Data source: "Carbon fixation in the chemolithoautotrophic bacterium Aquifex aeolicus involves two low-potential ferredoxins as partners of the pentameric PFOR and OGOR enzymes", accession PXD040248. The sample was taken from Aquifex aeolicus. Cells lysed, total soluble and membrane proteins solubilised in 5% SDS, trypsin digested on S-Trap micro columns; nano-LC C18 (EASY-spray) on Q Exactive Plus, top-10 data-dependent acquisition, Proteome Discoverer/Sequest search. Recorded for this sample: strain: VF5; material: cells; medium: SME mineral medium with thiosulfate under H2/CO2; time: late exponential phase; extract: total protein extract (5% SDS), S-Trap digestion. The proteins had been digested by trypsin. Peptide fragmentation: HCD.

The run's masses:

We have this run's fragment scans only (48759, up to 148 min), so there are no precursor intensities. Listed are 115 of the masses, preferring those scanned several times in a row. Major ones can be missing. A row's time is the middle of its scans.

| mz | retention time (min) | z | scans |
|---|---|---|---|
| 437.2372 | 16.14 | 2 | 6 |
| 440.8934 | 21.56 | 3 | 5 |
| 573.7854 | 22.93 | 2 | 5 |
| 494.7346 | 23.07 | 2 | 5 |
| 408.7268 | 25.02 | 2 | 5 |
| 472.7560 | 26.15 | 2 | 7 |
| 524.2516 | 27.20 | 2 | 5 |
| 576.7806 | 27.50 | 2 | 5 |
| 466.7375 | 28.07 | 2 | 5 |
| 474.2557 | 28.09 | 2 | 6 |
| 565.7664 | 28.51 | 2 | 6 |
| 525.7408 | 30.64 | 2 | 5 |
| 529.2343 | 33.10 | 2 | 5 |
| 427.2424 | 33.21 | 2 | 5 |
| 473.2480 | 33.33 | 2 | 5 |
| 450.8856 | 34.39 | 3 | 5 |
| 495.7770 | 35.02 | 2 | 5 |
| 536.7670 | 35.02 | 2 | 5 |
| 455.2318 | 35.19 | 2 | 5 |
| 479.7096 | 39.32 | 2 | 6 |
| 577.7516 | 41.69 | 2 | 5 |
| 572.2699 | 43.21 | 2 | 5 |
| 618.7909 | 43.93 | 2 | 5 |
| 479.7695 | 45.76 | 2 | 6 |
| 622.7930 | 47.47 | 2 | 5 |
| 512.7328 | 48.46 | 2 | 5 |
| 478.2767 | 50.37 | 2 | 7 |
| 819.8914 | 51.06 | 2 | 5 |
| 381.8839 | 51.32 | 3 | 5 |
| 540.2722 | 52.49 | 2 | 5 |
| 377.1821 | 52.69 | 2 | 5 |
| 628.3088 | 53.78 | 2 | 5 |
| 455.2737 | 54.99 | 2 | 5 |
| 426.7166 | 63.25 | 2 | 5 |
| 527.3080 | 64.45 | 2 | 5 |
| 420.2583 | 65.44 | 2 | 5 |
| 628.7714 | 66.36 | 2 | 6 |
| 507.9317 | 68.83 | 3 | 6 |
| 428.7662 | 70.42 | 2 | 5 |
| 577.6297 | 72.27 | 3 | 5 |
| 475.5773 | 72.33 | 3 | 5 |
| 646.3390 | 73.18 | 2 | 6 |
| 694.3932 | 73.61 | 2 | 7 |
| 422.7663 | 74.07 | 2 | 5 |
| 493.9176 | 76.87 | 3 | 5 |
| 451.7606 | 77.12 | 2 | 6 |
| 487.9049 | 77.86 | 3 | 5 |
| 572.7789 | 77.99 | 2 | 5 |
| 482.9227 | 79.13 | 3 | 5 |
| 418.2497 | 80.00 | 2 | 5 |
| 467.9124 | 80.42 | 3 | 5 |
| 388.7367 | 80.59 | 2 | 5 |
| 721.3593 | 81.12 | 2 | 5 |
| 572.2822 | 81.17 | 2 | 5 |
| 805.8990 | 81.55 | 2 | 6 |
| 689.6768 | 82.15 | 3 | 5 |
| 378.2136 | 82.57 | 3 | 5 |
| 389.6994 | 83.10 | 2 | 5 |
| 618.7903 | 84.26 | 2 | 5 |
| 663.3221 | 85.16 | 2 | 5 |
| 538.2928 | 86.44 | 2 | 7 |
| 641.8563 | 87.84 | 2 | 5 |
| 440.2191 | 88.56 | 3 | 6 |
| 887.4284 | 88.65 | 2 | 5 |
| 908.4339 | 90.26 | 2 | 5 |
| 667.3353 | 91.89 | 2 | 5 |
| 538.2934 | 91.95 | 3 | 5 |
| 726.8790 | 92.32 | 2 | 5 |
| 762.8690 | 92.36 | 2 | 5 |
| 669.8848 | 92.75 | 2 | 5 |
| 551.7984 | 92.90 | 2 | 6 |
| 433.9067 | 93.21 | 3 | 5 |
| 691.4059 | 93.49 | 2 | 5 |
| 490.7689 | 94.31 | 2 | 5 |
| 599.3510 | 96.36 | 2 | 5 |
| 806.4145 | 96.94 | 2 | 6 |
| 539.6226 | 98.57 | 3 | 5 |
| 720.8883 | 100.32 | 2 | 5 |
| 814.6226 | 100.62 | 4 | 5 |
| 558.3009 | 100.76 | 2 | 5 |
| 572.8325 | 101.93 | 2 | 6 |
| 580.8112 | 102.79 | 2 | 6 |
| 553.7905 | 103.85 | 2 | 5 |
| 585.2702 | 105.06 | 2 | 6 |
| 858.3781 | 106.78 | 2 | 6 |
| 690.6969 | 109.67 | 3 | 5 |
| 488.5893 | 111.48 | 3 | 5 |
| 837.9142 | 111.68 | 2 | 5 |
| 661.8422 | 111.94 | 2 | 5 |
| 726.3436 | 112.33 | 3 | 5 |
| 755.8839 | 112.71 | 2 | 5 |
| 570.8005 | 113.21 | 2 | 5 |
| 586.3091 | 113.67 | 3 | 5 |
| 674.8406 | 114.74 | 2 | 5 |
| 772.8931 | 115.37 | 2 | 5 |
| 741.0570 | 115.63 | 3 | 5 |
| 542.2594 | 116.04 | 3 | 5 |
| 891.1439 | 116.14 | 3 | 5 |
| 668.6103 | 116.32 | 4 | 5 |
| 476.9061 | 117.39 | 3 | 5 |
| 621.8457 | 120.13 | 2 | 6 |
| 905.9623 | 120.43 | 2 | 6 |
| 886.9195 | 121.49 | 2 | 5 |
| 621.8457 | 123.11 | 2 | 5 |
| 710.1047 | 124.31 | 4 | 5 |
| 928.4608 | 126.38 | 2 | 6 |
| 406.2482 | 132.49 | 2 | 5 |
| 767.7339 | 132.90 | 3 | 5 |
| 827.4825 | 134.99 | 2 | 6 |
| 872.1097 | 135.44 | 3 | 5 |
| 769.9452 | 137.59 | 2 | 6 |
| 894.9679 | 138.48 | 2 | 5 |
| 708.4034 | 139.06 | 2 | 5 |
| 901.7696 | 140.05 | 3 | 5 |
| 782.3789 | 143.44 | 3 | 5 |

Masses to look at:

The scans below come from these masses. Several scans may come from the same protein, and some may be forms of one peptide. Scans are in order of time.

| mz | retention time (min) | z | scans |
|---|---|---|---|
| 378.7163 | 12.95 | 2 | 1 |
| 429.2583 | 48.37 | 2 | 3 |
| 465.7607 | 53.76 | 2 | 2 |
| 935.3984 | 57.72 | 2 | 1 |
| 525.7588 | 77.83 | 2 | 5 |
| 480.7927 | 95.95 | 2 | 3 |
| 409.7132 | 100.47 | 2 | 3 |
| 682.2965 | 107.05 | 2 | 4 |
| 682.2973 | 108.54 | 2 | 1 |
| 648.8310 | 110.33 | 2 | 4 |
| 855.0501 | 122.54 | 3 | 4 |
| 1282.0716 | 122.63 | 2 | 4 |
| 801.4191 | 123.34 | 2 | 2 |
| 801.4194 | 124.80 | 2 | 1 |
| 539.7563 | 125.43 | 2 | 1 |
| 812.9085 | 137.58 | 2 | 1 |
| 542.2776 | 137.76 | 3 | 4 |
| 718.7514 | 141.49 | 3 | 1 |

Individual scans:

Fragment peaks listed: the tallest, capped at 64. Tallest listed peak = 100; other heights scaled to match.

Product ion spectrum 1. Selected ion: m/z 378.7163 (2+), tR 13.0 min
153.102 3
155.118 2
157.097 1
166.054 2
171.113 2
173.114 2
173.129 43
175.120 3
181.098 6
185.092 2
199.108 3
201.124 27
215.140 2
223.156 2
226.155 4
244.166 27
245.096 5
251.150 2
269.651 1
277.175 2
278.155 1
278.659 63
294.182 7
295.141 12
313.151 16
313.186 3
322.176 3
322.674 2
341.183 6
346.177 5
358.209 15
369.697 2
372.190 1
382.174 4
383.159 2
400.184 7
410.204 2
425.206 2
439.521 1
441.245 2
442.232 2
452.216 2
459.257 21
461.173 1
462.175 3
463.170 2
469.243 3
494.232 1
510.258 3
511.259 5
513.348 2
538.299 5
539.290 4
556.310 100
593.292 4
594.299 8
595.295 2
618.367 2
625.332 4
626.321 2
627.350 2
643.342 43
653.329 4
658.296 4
Candidate peptides:
1) ISPTNPK - 99%
Ions assigned: 556.310 (y5), 278.659 (y5²⁺), 173.129 (a2), 643.342 (y6), 201.124 (b2), 244.166 (y2), 459.257 (y4), 313.151 (internal-PTN), 358.209 (y3), 295.141 (internal-PTN-H2O), 400.184 (internal-SPTN), 341.183 (y3-NH3), 181.098 (internal-PT-H2O), 538.299 (y5-H2O), 226.155 (y2-H2O), 625.332 (y6-H2O), 593.292 (b6-NH3), 199.108 (internal-PT), 322.176 (y6²⁺), 171.113 (internal-PT-CO), 185.092 (internal-SP), 442.232 (y4-NH3), 410.204 (internal-PTNP), 441.245 (y4-H2O), 626.321 (y6-NH3), 269.651 (y5-H2O²⁺), 157.097 (internal-SP-CO)

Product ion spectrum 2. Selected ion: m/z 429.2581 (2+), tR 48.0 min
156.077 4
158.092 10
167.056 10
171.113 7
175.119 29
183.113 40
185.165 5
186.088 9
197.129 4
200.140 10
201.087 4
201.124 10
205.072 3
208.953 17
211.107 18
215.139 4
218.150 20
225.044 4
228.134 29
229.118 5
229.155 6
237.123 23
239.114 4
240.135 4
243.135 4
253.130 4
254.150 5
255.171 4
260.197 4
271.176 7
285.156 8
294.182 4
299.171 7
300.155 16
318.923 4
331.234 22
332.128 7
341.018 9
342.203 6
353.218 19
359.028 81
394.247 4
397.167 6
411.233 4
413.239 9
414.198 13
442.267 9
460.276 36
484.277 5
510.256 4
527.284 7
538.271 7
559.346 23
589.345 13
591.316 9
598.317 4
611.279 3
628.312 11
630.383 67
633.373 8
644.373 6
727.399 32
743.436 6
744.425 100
Candidate peptides:
1) INAVELAK - 99%
Ions assigned: 744.425 (y7), 630.383 (y6), 460.276 (y4), 727.399 (y7-NH3), 228.134 (b2), 559.346 (y5), 331.234 (y3), 218.150 (y2), 211.107 (b2-NH3), 300.155 (internal-AVE), 414.198 (internal-NAVE), 200.140 (a2), 158.092 (internal-NA-CO), 201.124 (y2-NH3), 413.239 (internal-AVEL), 442.267 (y4-H2O), 186.088 (internal-NA), 285.156 (internal-NAV), 299.171 (b3), 171.113 (internal-AV), 527.284 (b5), 271.176 (a3), 342.203 (internal-VEL), 229.118 (internal-VE), 510.256 (b5-NH3), 215.139 (internal-EL-CO), 243.135 (internal-EL)

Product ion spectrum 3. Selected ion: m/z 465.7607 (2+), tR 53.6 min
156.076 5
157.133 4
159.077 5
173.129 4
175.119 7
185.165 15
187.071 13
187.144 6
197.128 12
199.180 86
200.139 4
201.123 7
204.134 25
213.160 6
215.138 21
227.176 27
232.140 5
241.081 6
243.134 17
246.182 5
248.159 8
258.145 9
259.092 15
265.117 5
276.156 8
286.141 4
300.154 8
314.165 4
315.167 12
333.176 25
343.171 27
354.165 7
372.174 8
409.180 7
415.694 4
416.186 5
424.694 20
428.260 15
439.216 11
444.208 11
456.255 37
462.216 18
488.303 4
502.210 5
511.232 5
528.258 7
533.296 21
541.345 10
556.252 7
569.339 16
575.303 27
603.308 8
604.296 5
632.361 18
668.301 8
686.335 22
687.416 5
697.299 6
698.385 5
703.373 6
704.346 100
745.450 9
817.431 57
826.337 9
Candidate peptides:
1) ILEIEEGK - 99%
Ions assigned: 704.346 (y6), 199.180 (a2), 817.431 (y7), 575.303 (y5), 227.176 (b2), 204.134 (y2), 333.176 (y3), 686.335 (y6-H2O), 215.138 (internal-LE-CO), 462.216 (y4), 243.134 (internal-LE), 259.092 (internal-EE), 187.071 (internal-EG), 315.167 (y3-H2O), 444.208 (y4-H2O), 372.174 (internal-EIE), 354.165 (internal-EIE-H2O), 241.081 (internal-EE-H2O), 159.077 (internal-EG-CO)
Further peaks fit a co-eluting peptide: RGEILEEEYEK [z=3] - 276.156 (y2), 343.171 (b3), 439.216 (y3), 456.255 (b4), 569.339 (b5), 697.299 (y5), 698.385 (b6)

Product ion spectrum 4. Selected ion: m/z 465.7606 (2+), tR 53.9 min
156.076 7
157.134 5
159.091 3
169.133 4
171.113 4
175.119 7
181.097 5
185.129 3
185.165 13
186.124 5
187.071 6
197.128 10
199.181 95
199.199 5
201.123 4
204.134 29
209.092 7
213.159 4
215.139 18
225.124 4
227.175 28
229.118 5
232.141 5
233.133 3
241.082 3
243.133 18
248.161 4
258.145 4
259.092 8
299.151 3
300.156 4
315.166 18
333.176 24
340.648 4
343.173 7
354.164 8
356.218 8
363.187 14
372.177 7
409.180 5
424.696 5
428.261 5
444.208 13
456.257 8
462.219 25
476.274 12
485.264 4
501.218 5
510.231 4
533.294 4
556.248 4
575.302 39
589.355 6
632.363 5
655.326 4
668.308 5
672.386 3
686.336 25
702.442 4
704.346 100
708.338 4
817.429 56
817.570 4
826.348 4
Same precursor as scan 3 and at about the same time. Shared peaks include scan 3's b2, y2, y3, y4, y5, y6 and y7.
Candidate peptides:
1) ILEIEEGK - 99%
Ions assigned: 704.346 (y6), 199.181 (a2), 817.429 (y7), 575.302 (y5), 204.134 (y2), 227.175 (b2), 462.219 (y4), 686.336 (y6-H2O), 333.176 (y3), 215.139 (internal-LE-CO), 315.166 (y3-H2O), 243.133 (internal-LE), 444.208 (y4-H2O), 259.092 (internal-EE), 356.218 (b3), 354.164 (internal-EIE-H2O), 372.177 (internal-EIE), 187.071 (internal-EG), 186.124 (y2-H2O), 501.218 (internal-EIEE), 225.124 (internal-LE-H2O), 241.082 (internal-EE-H2O)

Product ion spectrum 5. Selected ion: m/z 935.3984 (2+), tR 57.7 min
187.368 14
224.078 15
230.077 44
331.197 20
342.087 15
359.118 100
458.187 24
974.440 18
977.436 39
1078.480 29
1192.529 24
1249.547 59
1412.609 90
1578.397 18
Candidate peptides:
1) DNEVYGNTGGQESGMSPK - 90%
Ions assigned: 359.118 (b3), 1412.609 (y14), 1249.547 (y13), 230.077 (b2), 977.436 (y10), 1078.480 (y11), 458.187 (b4), 1192.529 (y12), 331.197 (y3)

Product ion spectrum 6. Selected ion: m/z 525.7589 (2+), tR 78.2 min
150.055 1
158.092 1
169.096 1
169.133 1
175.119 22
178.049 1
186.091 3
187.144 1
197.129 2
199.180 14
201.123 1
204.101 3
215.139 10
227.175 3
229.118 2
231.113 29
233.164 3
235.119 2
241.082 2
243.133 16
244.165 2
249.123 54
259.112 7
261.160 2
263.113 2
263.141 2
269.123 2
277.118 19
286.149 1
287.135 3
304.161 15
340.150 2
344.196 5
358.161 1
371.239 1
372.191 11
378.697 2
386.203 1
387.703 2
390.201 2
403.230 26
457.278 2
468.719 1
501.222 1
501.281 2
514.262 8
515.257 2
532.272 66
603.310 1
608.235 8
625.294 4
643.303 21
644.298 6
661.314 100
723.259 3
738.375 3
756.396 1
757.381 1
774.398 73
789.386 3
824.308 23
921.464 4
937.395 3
Candidate peptides:
1) EFLEEVER - 99%
Ions assigned: 661.314 (y5), 774.398 (y6), 532.272 (y4), 249.123 (a2), 403.230 (y3), 175.119 (y1), 643.303 (y5-H2O), 277.118 (b2), 243.133 (internal-LE), 304.161 (y2), 372.191 (b3-H2O), 215.139 (internal-LE-CO), 514.262 (y4-H2O), 921.464 (y7), 233.164 (internal-FL-CO), 287.135 (y2-NH3), 387.703 (y6²⁺), 340.150 (internal-EEV-H2O), 261.160 (internal-FL), 229.118 (internal-EV), 390.201 (b3), 378.697 (y6-H2O²⁺), 201.123 (internal-EV-CO), 358.161 (internal-EEV), 158.092 (y1-NH3), 386.203 (y3-NH3), 286.149 (y2-H2O)

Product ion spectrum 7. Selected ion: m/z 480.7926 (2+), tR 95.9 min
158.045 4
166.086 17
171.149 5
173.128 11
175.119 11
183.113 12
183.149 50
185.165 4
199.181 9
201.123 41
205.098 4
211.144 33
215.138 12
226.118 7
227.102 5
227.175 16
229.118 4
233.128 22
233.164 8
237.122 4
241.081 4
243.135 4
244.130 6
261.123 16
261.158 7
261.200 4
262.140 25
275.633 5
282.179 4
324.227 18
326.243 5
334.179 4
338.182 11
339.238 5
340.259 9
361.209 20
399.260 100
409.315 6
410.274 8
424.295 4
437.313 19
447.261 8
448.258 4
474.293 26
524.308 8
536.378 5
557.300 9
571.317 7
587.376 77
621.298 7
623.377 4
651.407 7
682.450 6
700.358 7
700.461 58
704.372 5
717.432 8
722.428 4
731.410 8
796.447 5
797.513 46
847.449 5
Candidate peptides:
1) YPILLVDK - 99%
Ions assigned: 399.260 (y7²⁺), 587.376 (y5), 700.461 (y6), 183.149 (internal-PI-CO), 797.513 (y7), 211.144 (internal-PI), 474.293 (y4), 262.140 (y2), 233.128 (a2), 361.209 (y3), 437.313 (internal-PILL), 324.227 (internal-PIL), 261.123 (b2), 227.175 (internal-IL), 340.259 (internal-ILL), 199.181 (internal-IL-CO), 651.407 (internal-PILLVD), 682.450 (y6-H2O), 244.130 (y2-H2O), 536.378 (internal-PILLV), 326.243 (internal-LLV)

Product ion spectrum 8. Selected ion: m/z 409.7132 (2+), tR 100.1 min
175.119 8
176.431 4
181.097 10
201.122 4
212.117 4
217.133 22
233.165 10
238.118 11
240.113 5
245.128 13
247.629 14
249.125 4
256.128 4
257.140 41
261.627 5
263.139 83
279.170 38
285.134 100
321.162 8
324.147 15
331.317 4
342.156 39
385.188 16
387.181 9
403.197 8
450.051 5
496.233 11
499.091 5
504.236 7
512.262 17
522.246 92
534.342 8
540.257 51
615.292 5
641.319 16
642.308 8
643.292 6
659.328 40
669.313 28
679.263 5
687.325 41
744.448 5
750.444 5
Candidate peptides:
1) HFGPTFI - 90%
Ions assigned: 285.134 (b2), 522.246 (b5-H2O), 540.257 (b5), 687.325 (b6), 257.140 (a2), 659.328 (a6), 342.156 (b3), 279.170 (y2), 669.313 (b6-H2O), 512.262 (a5), 324.147 (b3-H2O), 238.118 (internal-GPT-H2O), 403.197 (internal-FGPT), 261.627 (b5-H2O²⁺), 249.125 (internal-TF), 256.128 (internal-GPT)

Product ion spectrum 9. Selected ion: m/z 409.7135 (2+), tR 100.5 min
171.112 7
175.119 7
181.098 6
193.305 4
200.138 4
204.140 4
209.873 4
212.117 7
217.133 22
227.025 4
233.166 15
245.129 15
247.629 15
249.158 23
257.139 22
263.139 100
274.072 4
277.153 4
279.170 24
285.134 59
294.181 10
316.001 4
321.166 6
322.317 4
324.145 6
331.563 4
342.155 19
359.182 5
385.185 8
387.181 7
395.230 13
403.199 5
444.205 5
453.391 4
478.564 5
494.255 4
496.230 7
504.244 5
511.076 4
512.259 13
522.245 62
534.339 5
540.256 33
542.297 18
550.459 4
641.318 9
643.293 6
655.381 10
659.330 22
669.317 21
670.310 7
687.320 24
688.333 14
The same precursor as scan 8 and at about the same time. The peaks in common include that scan's b2, b3, b5, b6 and y2.
Candidate peptides:
1) HFGPTFI - 85%
Ions assigned: 522.245 (b5-H2O), 285.134 (b2), 540.256 (b5), 279.170 (y2), 687.320 (b6), 659.330 (a6), 257.139 (a2), 669.317 (b6-H2O), 342.155 (b3), 512.259 (a5), 324.145 (b3-H2O), 403.199 (internal-FGPT)

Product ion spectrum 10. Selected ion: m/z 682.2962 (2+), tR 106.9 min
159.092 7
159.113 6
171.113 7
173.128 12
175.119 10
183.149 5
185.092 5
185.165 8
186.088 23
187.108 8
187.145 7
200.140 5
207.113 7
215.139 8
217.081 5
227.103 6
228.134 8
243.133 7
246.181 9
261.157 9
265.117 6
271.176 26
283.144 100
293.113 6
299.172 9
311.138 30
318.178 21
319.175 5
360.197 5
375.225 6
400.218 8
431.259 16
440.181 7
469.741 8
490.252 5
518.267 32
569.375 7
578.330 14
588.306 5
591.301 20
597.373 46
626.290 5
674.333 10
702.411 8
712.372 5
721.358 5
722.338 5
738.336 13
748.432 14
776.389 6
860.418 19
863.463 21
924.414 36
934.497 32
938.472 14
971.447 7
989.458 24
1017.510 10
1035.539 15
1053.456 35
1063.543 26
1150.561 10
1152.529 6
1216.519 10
Candidate peptides:
1) FYEWM[Oxidation]TDEVK - 99%
Ions assigned: 283.144 (a2), 924.414 (y7), 1053.456 (y8), 311.138 (b2), 989.458 (y8-CH4SO), 591.301 (y5), 860.418 (y7-CH4SO), 738.336 (y6), 1216.519 (y9), 674.333 (y6-CH4SO), 246.181 (y2), 440.181 (b3), 159.092 (imm W), 375.225 (y3), 1152.529 (y9-CH4SO), 490.252 (y4)

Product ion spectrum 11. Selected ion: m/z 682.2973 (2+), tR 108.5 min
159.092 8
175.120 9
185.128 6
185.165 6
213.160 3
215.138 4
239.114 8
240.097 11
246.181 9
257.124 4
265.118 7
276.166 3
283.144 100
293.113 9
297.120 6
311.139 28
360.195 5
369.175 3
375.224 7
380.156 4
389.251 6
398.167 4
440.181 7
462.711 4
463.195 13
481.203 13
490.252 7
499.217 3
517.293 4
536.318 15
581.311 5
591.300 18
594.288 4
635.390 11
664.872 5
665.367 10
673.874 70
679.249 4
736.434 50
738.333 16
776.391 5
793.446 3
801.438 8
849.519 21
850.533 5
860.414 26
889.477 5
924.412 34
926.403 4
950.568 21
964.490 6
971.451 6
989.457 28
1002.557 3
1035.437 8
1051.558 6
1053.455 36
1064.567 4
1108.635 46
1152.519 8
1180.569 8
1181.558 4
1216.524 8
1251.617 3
The same precursor as scan 10, but 2 min later. The peaks in common include that scan's y2, y3, y4, y5, y6, y7, y8 and y9.
Candidate peptides:
1) FYEWM[Oxidation]TDEVK - 99%
Ions assigned: 283.144 (a2), 1053.455 (y8), 924.412 (y7), 311.139 (b2), 989.457 (y8-CH4SO), 860.414 (y7-CH4SO), 591.300 (y5), 738.333 (y6), 246.181 (y2), 1035.437 (y8-H2O), 159.092 (imm W), 1152.519 (y9-CH4SO), 1216.524 (y9), 490.252 (y4), 440.181 (b3), 375.224 (y3), 462.711 (y7²⁺)

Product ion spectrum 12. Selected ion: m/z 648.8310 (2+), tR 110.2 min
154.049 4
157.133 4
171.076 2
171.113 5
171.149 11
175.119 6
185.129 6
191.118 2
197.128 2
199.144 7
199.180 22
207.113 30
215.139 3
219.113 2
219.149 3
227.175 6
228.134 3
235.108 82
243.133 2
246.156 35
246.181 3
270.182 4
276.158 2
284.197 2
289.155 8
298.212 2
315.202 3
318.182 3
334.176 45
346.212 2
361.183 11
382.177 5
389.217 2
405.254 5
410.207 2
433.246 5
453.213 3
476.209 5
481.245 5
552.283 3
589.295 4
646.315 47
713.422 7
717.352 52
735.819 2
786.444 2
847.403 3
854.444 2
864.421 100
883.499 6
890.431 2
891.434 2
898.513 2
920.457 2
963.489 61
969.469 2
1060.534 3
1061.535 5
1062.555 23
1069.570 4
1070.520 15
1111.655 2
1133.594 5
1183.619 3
Candidate peptides:
1) YAVVFAGIDDAR - 99%
Ions assigned: 864.421 (y8), 235.108 (b2), 963.489 (y9), 717.352 (y7), 646.315 (y6), 334.176 (b3), 246.156 (y2), 207.113 (a2), 1062.555 (y10), 361.183 (y3), 171.149 (internal-VV-CO), 199.144 (internal-VV), 175.119 (y1), 171.113 (internal-AV), 1133.594 (y11), 476.209 (y4), 433.246 (b4), 589.295 (y5), 270.182 (internal-AVV), 318.182 (internal-VFA), 389.217 (internal-FAGI), 219.113 (internal-FA), 346.212 (internal-VVF), 191.118 (internal-FA-CO)

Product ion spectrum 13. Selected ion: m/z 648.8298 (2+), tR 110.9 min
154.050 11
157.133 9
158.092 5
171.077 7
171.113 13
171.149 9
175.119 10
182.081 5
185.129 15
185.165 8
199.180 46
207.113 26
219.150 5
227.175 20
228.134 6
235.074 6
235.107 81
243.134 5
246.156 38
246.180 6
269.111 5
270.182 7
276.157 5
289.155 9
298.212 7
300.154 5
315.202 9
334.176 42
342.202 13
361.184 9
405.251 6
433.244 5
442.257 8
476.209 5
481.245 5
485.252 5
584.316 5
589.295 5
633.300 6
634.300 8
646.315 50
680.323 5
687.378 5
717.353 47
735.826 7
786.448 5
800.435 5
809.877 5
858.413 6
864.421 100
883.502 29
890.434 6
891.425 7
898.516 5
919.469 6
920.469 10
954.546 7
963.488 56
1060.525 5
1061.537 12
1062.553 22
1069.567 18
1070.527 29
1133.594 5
The same precursor as scan 12. Recurring here: that scan's y4, y5, y6, y7, y8, y9, y10 and y11.
Candidate peptides:
1) YAVVFAGIDDAR - 99%
Ions assigned: 864.421 (y8), 235.107 (b2), 963.488 (y9), 646.315 (y6), 717.353 (y7), 334.176 (b3), 246.156 (y2), 207.113 (a2), 1062.553 (y10), 171.113 (internal-AV), 175.119 (y1), 361.184 (y3), 270.182 (internal-AVV), 405.251 (a4), 433.244 (b4), 589.295 (y5), 158.092 (y1-NH3), 476.209 (y4), 1133.594 (y11)

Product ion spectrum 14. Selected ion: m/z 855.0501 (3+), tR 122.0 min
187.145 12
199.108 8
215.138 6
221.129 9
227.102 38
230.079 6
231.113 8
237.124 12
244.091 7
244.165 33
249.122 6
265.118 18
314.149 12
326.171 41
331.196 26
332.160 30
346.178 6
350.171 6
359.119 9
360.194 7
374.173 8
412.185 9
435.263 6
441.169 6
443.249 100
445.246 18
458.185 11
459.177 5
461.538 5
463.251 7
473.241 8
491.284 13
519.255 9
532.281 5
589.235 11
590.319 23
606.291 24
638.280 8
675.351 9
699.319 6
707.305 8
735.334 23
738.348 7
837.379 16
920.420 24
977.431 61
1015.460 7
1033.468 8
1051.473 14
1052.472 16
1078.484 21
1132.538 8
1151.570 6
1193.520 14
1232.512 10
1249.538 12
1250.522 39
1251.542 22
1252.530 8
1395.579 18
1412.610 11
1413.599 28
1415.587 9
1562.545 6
Compared with scan 5, this peptide measures about 693.35 Da heavier. The peaks in common include that scan's y3, y10 and y11.
Candidate peptides:
1) FTTIMVDNEVYGN[Deamidated]TGGQESGMSPK - 98%
Ions assigned: 977.431 (y10), 1250.522 (y13), 244.165 (y2), 332.160 (b3-H2O), 1413.599 (y14), 331.196 (y3), 920.420 (y9), 606.291 (y6), 735.334 (y7), 1078.484 (y11), 445.246 (b4-H2O), 1395.579 (y14-H2O), 1052.472 (b9 M+1), 1051.473 (b9), 1193.520 (y12), 187.145 (internal-TI-CO), 458.185 (internal-VDNE), 1232.512 (y13-H2O), 675.351 (b6-H2O), 359.119 (internal-DNE), 519.255 (y5), 221.129 (a2), 707.305 (y14²⁺), 1132.538 (b10-H2O), 231.113 (b2-H2O), 1033.468 (b9-H2O), 463.251 (b4), 244.091 (internal-NE), 346.178 (internal-TIM), 230.079 (internal-DN), 435.263 (a4), 215.138 (internal-TI), 249.122 (b2), 350.171 (b3)

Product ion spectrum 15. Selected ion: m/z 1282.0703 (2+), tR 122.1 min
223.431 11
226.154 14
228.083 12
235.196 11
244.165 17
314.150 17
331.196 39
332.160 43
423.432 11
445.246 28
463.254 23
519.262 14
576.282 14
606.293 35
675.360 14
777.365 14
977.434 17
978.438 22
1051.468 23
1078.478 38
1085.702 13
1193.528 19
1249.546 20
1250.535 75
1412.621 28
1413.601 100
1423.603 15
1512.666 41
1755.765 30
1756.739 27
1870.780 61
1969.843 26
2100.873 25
Same neutral mass as scan 14, in a different charge state and at about the same time. The peaks in common include that scan's y3, y5, y6, y10, y11, y12, y13 and y14.
Candidate peptides:
1) FTTIMVDNEVYGN[Deamidated]TGGQESGMSPK - 98%
Ions assigned: 1413.601 (y14), 1250.535 (y13), 1870.780 (y18), 332.160 (b3-H2O), 1512.666 (y15), 331.196 (y3), 1078.478 (y11), 606.293 (y6), 1755.765 (y17), 445.246 (b4-H2O), 1969.843 (y19), 2100.873 (y20), 463.254 (b4), 1051.468 (b9), 1193.528 (y12), 977.434 (y10), 244.165 (y2), 519.262 (y5), 675.360 (b6-H2O), 576.282 (b5-H2O), 226.154 (y2-H2O)

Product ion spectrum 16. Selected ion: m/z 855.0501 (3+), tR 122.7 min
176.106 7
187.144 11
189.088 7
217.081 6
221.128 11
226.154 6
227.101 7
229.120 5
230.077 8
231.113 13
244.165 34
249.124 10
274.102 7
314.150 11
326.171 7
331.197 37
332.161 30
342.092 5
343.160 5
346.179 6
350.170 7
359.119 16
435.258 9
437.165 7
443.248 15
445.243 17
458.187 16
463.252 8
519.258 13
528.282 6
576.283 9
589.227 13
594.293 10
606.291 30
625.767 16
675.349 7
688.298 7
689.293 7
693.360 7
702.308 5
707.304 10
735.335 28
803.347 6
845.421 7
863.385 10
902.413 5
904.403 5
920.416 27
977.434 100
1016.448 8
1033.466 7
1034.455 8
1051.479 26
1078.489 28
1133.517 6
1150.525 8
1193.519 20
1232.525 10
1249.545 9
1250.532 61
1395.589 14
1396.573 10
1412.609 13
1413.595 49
The same precursor as scan 14. Shared peaks include scan 14's y7, y9, y10, y11, y12, y13, y14 and y14²⁺.
Candidate peptides:
1) FTTIMVDNEVYGN[Deamidated]TGGQESGMSPK - 98%
Ions assigned: 977.434 (y10), 1250.532 (y13), 1413.595 (y14), 331.197 (y3), 244.165 (y2), 606.291 (y6), 332.161 (b3-H2O), 1078.489 (y11), 735.335 (y7), 920.416 (y9), 1051.479 (b9), 1193.519 (y12), 445.243 (b4-H2O), 458.187 (internal-VDNE), 625.767 (y13²⁺), 359.119 (internal-DNE), 1395.589 (y14-H2O), 231.113 (b2-H2O), 519.258 (y5), 221.128 (a2), 249.124 (b2), 1396.573 (y14-NH3), 707.304 (y14²⁺), 1232.525 (y13-H2O), 863.385 (y8), 594.293 (b5), 576.283 (b5-H2O), 435.258 (a4), 230.077 (internal-DN), 463.252 (b4), 1034.455 (b9-NH3), 693.360 (b6), 675.349 (b6-H2O), 437.165 (internal-YGN[Deamidated]T), 274.102 (internal-GN[Deamidated]T), 1033.466 (b9-H2O), 350.170 (b3), 189.088 (internal-N[Deamidated]T-CO), 217.081 (internal-N[Deamidated]T), 1133.517 (b10-NH3), 226.154 (y2-H2O), 346.179 (internal-TIM), 343.160 (internal-NEV), 902.413 (y9-H2O), 229.120 (internal-EV)

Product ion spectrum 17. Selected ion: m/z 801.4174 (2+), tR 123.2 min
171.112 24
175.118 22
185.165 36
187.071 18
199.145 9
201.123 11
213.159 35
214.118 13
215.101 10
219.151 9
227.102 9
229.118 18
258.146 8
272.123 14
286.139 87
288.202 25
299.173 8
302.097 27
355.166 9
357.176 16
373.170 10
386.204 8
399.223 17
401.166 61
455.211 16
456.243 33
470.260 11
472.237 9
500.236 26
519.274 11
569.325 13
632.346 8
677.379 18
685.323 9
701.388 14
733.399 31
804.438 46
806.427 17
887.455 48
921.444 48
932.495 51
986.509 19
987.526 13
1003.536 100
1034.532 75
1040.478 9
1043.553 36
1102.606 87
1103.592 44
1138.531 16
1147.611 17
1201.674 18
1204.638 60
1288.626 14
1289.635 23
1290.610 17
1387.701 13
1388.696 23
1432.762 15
Candidate peptides:
1) VDGEVVAQATLMAAAR - 99%
Ions assigned: 1003.536 (y10), 1102.606 (y11), 401.166 (b4), 932.495 (y9), 804.438 (y8), 733.399 (y7), 302.097 (internal-DGE), 500.236 (b5), 175.118 (y1), 986.509 (y10-NH3), 1201.674 (y12), 272.123 (b3), 214.118 (internal-AAA), 519.274 (y5), 373.170 (a4), 215.101 (b2), 472.237 (a5), 632.346 (y6), 299.173 (internal-VAQ)
Further peaks fit a co-eluting peptide: AVDLGIIDEGTTSIAK [z=2] - 171.112 (b2), 286.139 (b3), 399.223 (b4), 456.243 (b5), 569.325 (b6), 677.379 (y7), 806.427 (y8), 921.444 (y9), 1034.532 (y10), 1147.611 (y11), 1204.638 (y12)

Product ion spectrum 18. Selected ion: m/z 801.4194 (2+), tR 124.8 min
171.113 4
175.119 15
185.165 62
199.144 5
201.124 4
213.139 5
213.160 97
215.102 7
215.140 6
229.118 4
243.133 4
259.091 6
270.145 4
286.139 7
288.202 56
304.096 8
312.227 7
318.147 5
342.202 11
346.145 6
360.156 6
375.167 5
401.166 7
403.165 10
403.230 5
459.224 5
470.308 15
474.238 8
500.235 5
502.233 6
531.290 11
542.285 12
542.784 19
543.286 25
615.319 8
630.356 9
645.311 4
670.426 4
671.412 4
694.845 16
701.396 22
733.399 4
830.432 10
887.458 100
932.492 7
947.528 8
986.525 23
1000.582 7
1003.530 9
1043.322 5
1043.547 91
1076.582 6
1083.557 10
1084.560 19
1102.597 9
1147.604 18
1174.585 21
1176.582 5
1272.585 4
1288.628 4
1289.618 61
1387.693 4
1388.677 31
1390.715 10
Same precursor as scan 17, but 2 min later. Shared peaks include that scan's b2, b4, b5, y1, y7, y9, y10 and y11.
Candidate peptides:
1) VDGEVVAQATLMAAAR - 90%
Ions assigned: 543.286 (y11-NH3²⁺), 175.119 (y1), 1083.557 (b11), 1102.597 (y11), 1003.530 (y10), 615.319 (y6-NH3), 401.166 (b4), 215.102 (b2), 932.492 (y9), 502.233 (y5-NH3), 500.235 (b5), 733.399 (y7)

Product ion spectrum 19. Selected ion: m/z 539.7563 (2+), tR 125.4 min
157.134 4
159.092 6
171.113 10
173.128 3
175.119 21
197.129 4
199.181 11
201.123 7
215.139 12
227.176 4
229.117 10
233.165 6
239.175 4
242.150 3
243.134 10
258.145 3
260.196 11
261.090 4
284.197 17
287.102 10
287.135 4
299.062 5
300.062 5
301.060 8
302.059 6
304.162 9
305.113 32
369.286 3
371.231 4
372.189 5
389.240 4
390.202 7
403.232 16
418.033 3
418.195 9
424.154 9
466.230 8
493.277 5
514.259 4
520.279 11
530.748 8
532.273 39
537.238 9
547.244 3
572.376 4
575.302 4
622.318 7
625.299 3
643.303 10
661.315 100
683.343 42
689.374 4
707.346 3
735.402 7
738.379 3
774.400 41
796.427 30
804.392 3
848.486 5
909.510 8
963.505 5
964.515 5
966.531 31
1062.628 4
Compared with scan 6, this peptide measures about 27.99 Da heavier. Shared peaks include that scan's y1, y2, y3, y4, y5 and y6. Moved by the same mass: scan 6's b2 to 305.113, b3 to 418.195.
Candidate peptides:
1) [Formyl]-EFLEEVER - 85%
Ions assigned: 661.315 (y5), 774.400 (y6), 532.273 (y4), 305.113 (b2), 175.119 (y1), 403.232 (y3), 215.139 (internal-LE-CO), 243.134 (internal-LE), 287.102 (b2-H2O), 643.303 (y5-H2O), 229.117 (internal-EV), 304.162 (y2), 418.195 (b3), 530.748 (precursor-H2O²⁺), 201.123 (internal-EV-CO), 390.202 (a3), 287.135 (y2-NH3), 514.259 (y4-H2O), 547.244 (b4)

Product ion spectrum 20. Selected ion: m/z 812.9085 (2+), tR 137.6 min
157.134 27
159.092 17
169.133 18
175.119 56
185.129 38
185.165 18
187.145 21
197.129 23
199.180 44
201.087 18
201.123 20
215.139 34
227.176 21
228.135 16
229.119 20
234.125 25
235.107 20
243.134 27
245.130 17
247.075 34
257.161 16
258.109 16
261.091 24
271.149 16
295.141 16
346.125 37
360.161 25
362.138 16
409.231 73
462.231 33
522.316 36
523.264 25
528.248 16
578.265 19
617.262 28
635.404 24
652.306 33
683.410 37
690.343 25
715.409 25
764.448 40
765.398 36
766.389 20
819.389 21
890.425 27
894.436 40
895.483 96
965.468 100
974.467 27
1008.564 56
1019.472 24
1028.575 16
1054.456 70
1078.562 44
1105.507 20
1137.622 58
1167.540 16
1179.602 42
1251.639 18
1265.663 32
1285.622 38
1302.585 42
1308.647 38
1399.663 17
Candidate peptides:
1) MDIQEIMEILPHR - 90%
Ions assigned: 895.483 (y7), 409.231 (y3), 1137.622 (y9), 1008.564 (y8), 175.119 (y1), 764.448 (y6), 522.316 (y4), 247.075 (b2), 1265.663 (y10), 617.262 (b5), 360.161 (b3), 635.404 (y5)
Further peaks fit a co-eluting peptide: ALMETIAELESFNR [z=2] - 185.129 (b2), 523.264 (y4), 652.306 (y5), 894.436 (y7), 965.468 (y8), 1078.562 (y9), 1179.602 (y10), 1308.647 (y11)

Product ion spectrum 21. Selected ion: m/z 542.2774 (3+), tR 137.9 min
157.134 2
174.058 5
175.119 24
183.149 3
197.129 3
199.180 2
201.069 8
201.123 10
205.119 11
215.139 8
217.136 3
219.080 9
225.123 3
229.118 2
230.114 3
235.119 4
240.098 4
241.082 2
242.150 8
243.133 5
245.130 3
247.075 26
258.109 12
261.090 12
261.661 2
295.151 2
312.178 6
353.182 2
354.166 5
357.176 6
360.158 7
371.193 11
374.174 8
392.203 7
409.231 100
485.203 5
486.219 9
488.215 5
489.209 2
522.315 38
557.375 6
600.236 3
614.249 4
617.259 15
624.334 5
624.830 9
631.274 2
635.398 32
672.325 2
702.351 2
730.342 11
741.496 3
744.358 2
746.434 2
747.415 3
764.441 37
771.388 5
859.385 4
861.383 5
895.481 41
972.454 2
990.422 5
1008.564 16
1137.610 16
The same neutral mass as scan 20, at another charge and at about the same time. Recurring here: scan 20's y1, y3, y4, y5, y6, y7, y8 and y9.
Candidate peptides:
1) MDIQEIMEILPHR - 99%
Ions assigned: 409.231 (y3), 895.481 (y7), 522.315 (y4), 764.441 (y6), 635.398 (y5), 247.075 (b2), 175.119 (y1), 1008.564 (y8), 1137.610 (y9), 617.259 (b5), 261.090 (internal-ME), 258.109 (internal-QE), 371.193 (internal-IQE), 205.119 (y3²⁺), 730.342 (b6), 201.123 (internal-DI-CO), 486.219 (internal-DIQE), 624.830 (y10-NH3²⁺), 219.080 (a2), 242.150 (internal-IQ), 215.139 (internal-EI-CO), 374.174 (internal-EIM), 392.203 (y3-NH3), 360.158 (b3), 312.178 (y2), 357.176 (internal-DIQ), 243.133 (internal-EI), 861.383 (b7), 624.334 (y10-H2O²⁺), 488.215 (b4), 990.422 (b8), 235.119 (internal-PH), 240.098 (internal-QE-H2O), 600.236 (b5-NH3), 217.136 (internal-IM-CO), 225.123 (internal-EI-H2O), 245.130 (internal-IM), 230.114 (internal-QE-CO), 747.415 (y6-NH3), 229.118 (internal-DI), 746.434 (y6-H2O), 702.351 (a6), 261.661 (y4²⁺), 295.151 (y2-NH3), 353.182 (internal-IQE-H2O)

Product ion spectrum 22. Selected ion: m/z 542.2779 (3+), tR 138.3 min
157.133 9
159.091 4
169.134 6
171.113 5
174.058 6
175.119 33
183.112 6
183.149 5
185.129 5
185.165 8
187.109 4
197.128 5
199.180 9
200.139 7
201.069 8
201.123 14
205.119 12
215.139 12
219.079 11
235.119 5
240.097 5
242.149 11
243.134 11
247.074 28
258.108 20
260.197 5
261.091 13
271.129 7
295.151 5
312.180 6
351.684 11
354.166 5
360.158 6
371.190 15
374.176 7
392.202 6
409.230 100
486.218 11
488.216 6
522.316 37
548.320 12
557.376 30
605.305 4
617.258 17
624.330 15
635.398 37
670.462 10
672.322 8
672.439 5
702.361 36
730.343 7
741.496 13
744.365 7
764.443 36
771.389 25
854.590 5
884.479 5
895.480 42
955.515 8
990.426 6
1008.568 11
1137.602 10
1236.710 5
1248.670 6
Same precursor as scan 21 and at about the same time. Shared peaks include that scan's y3, y3²⁺, y4, y5, y6, y7, y8 and y9.
Candidate peptides:
1) MDIQEIMEILPHR - 99%
Ions assigned: 409.230 (y3), 895.480 (y7), 635.398 (y5), 522.316 (y4), 764.443 (y6), 175.119 (y1), 247.074 (b2), 258.108 (internal-QE), 617.258 (b5), 371.190 (internal-IQE), 624.330 (y10-H2O²⁺), 261.091 (internal-ME), 215.139 (internal-EI-CO), 205.119 (y3²⁺), 486.218 (internal-DIQE), 1008.568 (y8), 242.149 (internal-IQ), 219.079 (a2), 243.134 (internal-EI), 1137.602 (y9), 374.176 (internal-EIM), 730.343 (b6), 488.216 (b4), 392.202 (y3-NH3), 990.426 (b8), 360.158 (b3), 312.180 (y2), 235.119 (internal-PH), 295.151 (y2-NH3), 240.097 (internal-QE-H2O)

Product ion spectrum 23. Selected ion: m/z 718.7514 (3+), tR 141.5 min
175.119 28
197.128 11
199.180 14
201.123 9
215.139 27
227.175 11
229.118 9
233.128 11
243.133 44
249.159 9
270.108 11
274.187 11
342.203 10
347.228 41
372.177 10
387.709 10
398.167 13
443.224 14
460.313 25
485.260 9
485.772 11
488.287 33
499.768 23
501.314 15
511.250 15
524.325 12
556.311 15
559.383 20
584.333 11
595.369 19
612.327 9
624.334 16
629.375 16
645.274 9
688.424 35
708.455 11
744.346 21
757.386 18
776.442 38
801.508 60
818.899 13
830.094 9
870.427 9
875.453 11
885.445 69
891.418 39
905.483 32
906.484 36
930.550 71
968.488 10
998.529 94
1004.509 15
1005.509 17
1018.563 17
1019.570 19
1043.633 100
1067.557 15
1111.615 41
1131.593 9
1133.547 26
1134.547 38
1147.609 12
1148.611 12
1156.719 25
Candidate peptides:
1) KPVYPGDQLILELEVISLK - 99%
Ions assigned: 1043.633 (y9), 998.529 (b9), 930.550 (y8), 885.445 (b8), 801.508 (y7), 243.133 (internal-LE), 347.228 (y3), 1111.615 (b10), 688.424 (y6), 488.287 (b4), 215.139 (internal-LE-CO), 460.313 (y4), 1156.719 (y10), 499.768 (b9²⁺), 559.383 (y5), 757.386 (b7), 624.334 (internal-PGDQLI), 556.311 (b10²⁺), 511.250 (internal-PGDQL), 443.224 (b8²⁺), 199.180 (internal-LI-CO), 398.167 (internal-PGDQ), 270.108 (internal-PGD), 227.175 (internal-LI), 197.128 (internal-PV), 342.203 (internal-LEV), 372.177 (internal-ELE), 201.123 (internal-IS), 485.260 (internal-LELE), 229.118 (internal-EV)

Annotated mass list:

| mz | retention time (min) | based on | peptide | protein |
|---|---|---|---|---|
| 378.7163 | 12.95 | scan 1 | ISPTNPK | forB2 |
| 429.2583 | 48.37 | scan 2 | INAVELAK | forB2 |
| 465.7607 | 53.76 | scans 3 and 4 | ILEIEEGK | fabZ |
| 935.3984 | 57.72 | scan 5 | DNEVYGNTGGQESGMSPK | forB2 |
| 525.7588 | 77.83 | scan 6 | EFLEEVER | forB2 |
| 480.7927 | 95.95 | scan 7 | YPILLVDK | fabZ |
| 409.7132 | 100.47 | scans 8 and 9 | HFGPTFI | forB2 |
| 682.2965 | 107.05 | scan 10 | FYEWM[Oxidation]TDEVK | forB2 |
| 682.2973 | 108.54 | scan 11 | FYEWM[Oxidation]TDEVK | forB2 |
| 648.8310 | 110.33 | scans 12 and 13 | YAVVFAGIDDAR | fabZ |
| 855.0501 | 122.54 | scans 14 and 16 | FTTIMVDNEVYGN[Deamidated]TGGQESGMSPK | forB2 |
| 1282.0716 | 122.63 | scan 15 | FTTIMVDNEVYGN[Deamidated]TGGQESGMSPK | forB2 |
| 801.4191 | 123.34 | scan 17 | VDGEVVAQATLMAAAR | fabZ |
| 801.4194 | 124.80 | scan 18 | VDGEVVAQATLMAAAR | fabZ |
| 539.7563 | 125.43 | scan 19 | [Formyl]-EFLEEVER | forB2 |
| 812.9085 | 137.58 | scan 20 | MDIQEIMEILPHR | fabZ |
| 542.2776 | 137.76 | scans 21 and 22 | MDIQEIMEILPHR | fabZ |
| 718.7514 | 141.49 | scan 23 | KPVYPGDQLILELEVISLK | fabZ |

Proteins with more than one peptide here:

- Scans 1, 2, 5, 6, 8, 9, 10, 11, 14, 15, 16 and 19: 7 peptides of Ferredoxin oxidoreductase beta subunit (forB2, O67230). These scans cover residues 150-173, 189-196, 206-212, 227-233 and 264-281 of its 289 residues.
- Scans 3, 4, 7, 12, 13, 17, 18, 20, 21, 22 and 23: 6 peptides of 3-hydroxyacyl-[acyl-carrier-protein] dehydratase FabZ (fabZ, O66468). These scans cover residues 1-29, 82-93, 96-114 and 126-141 of its 150 residues.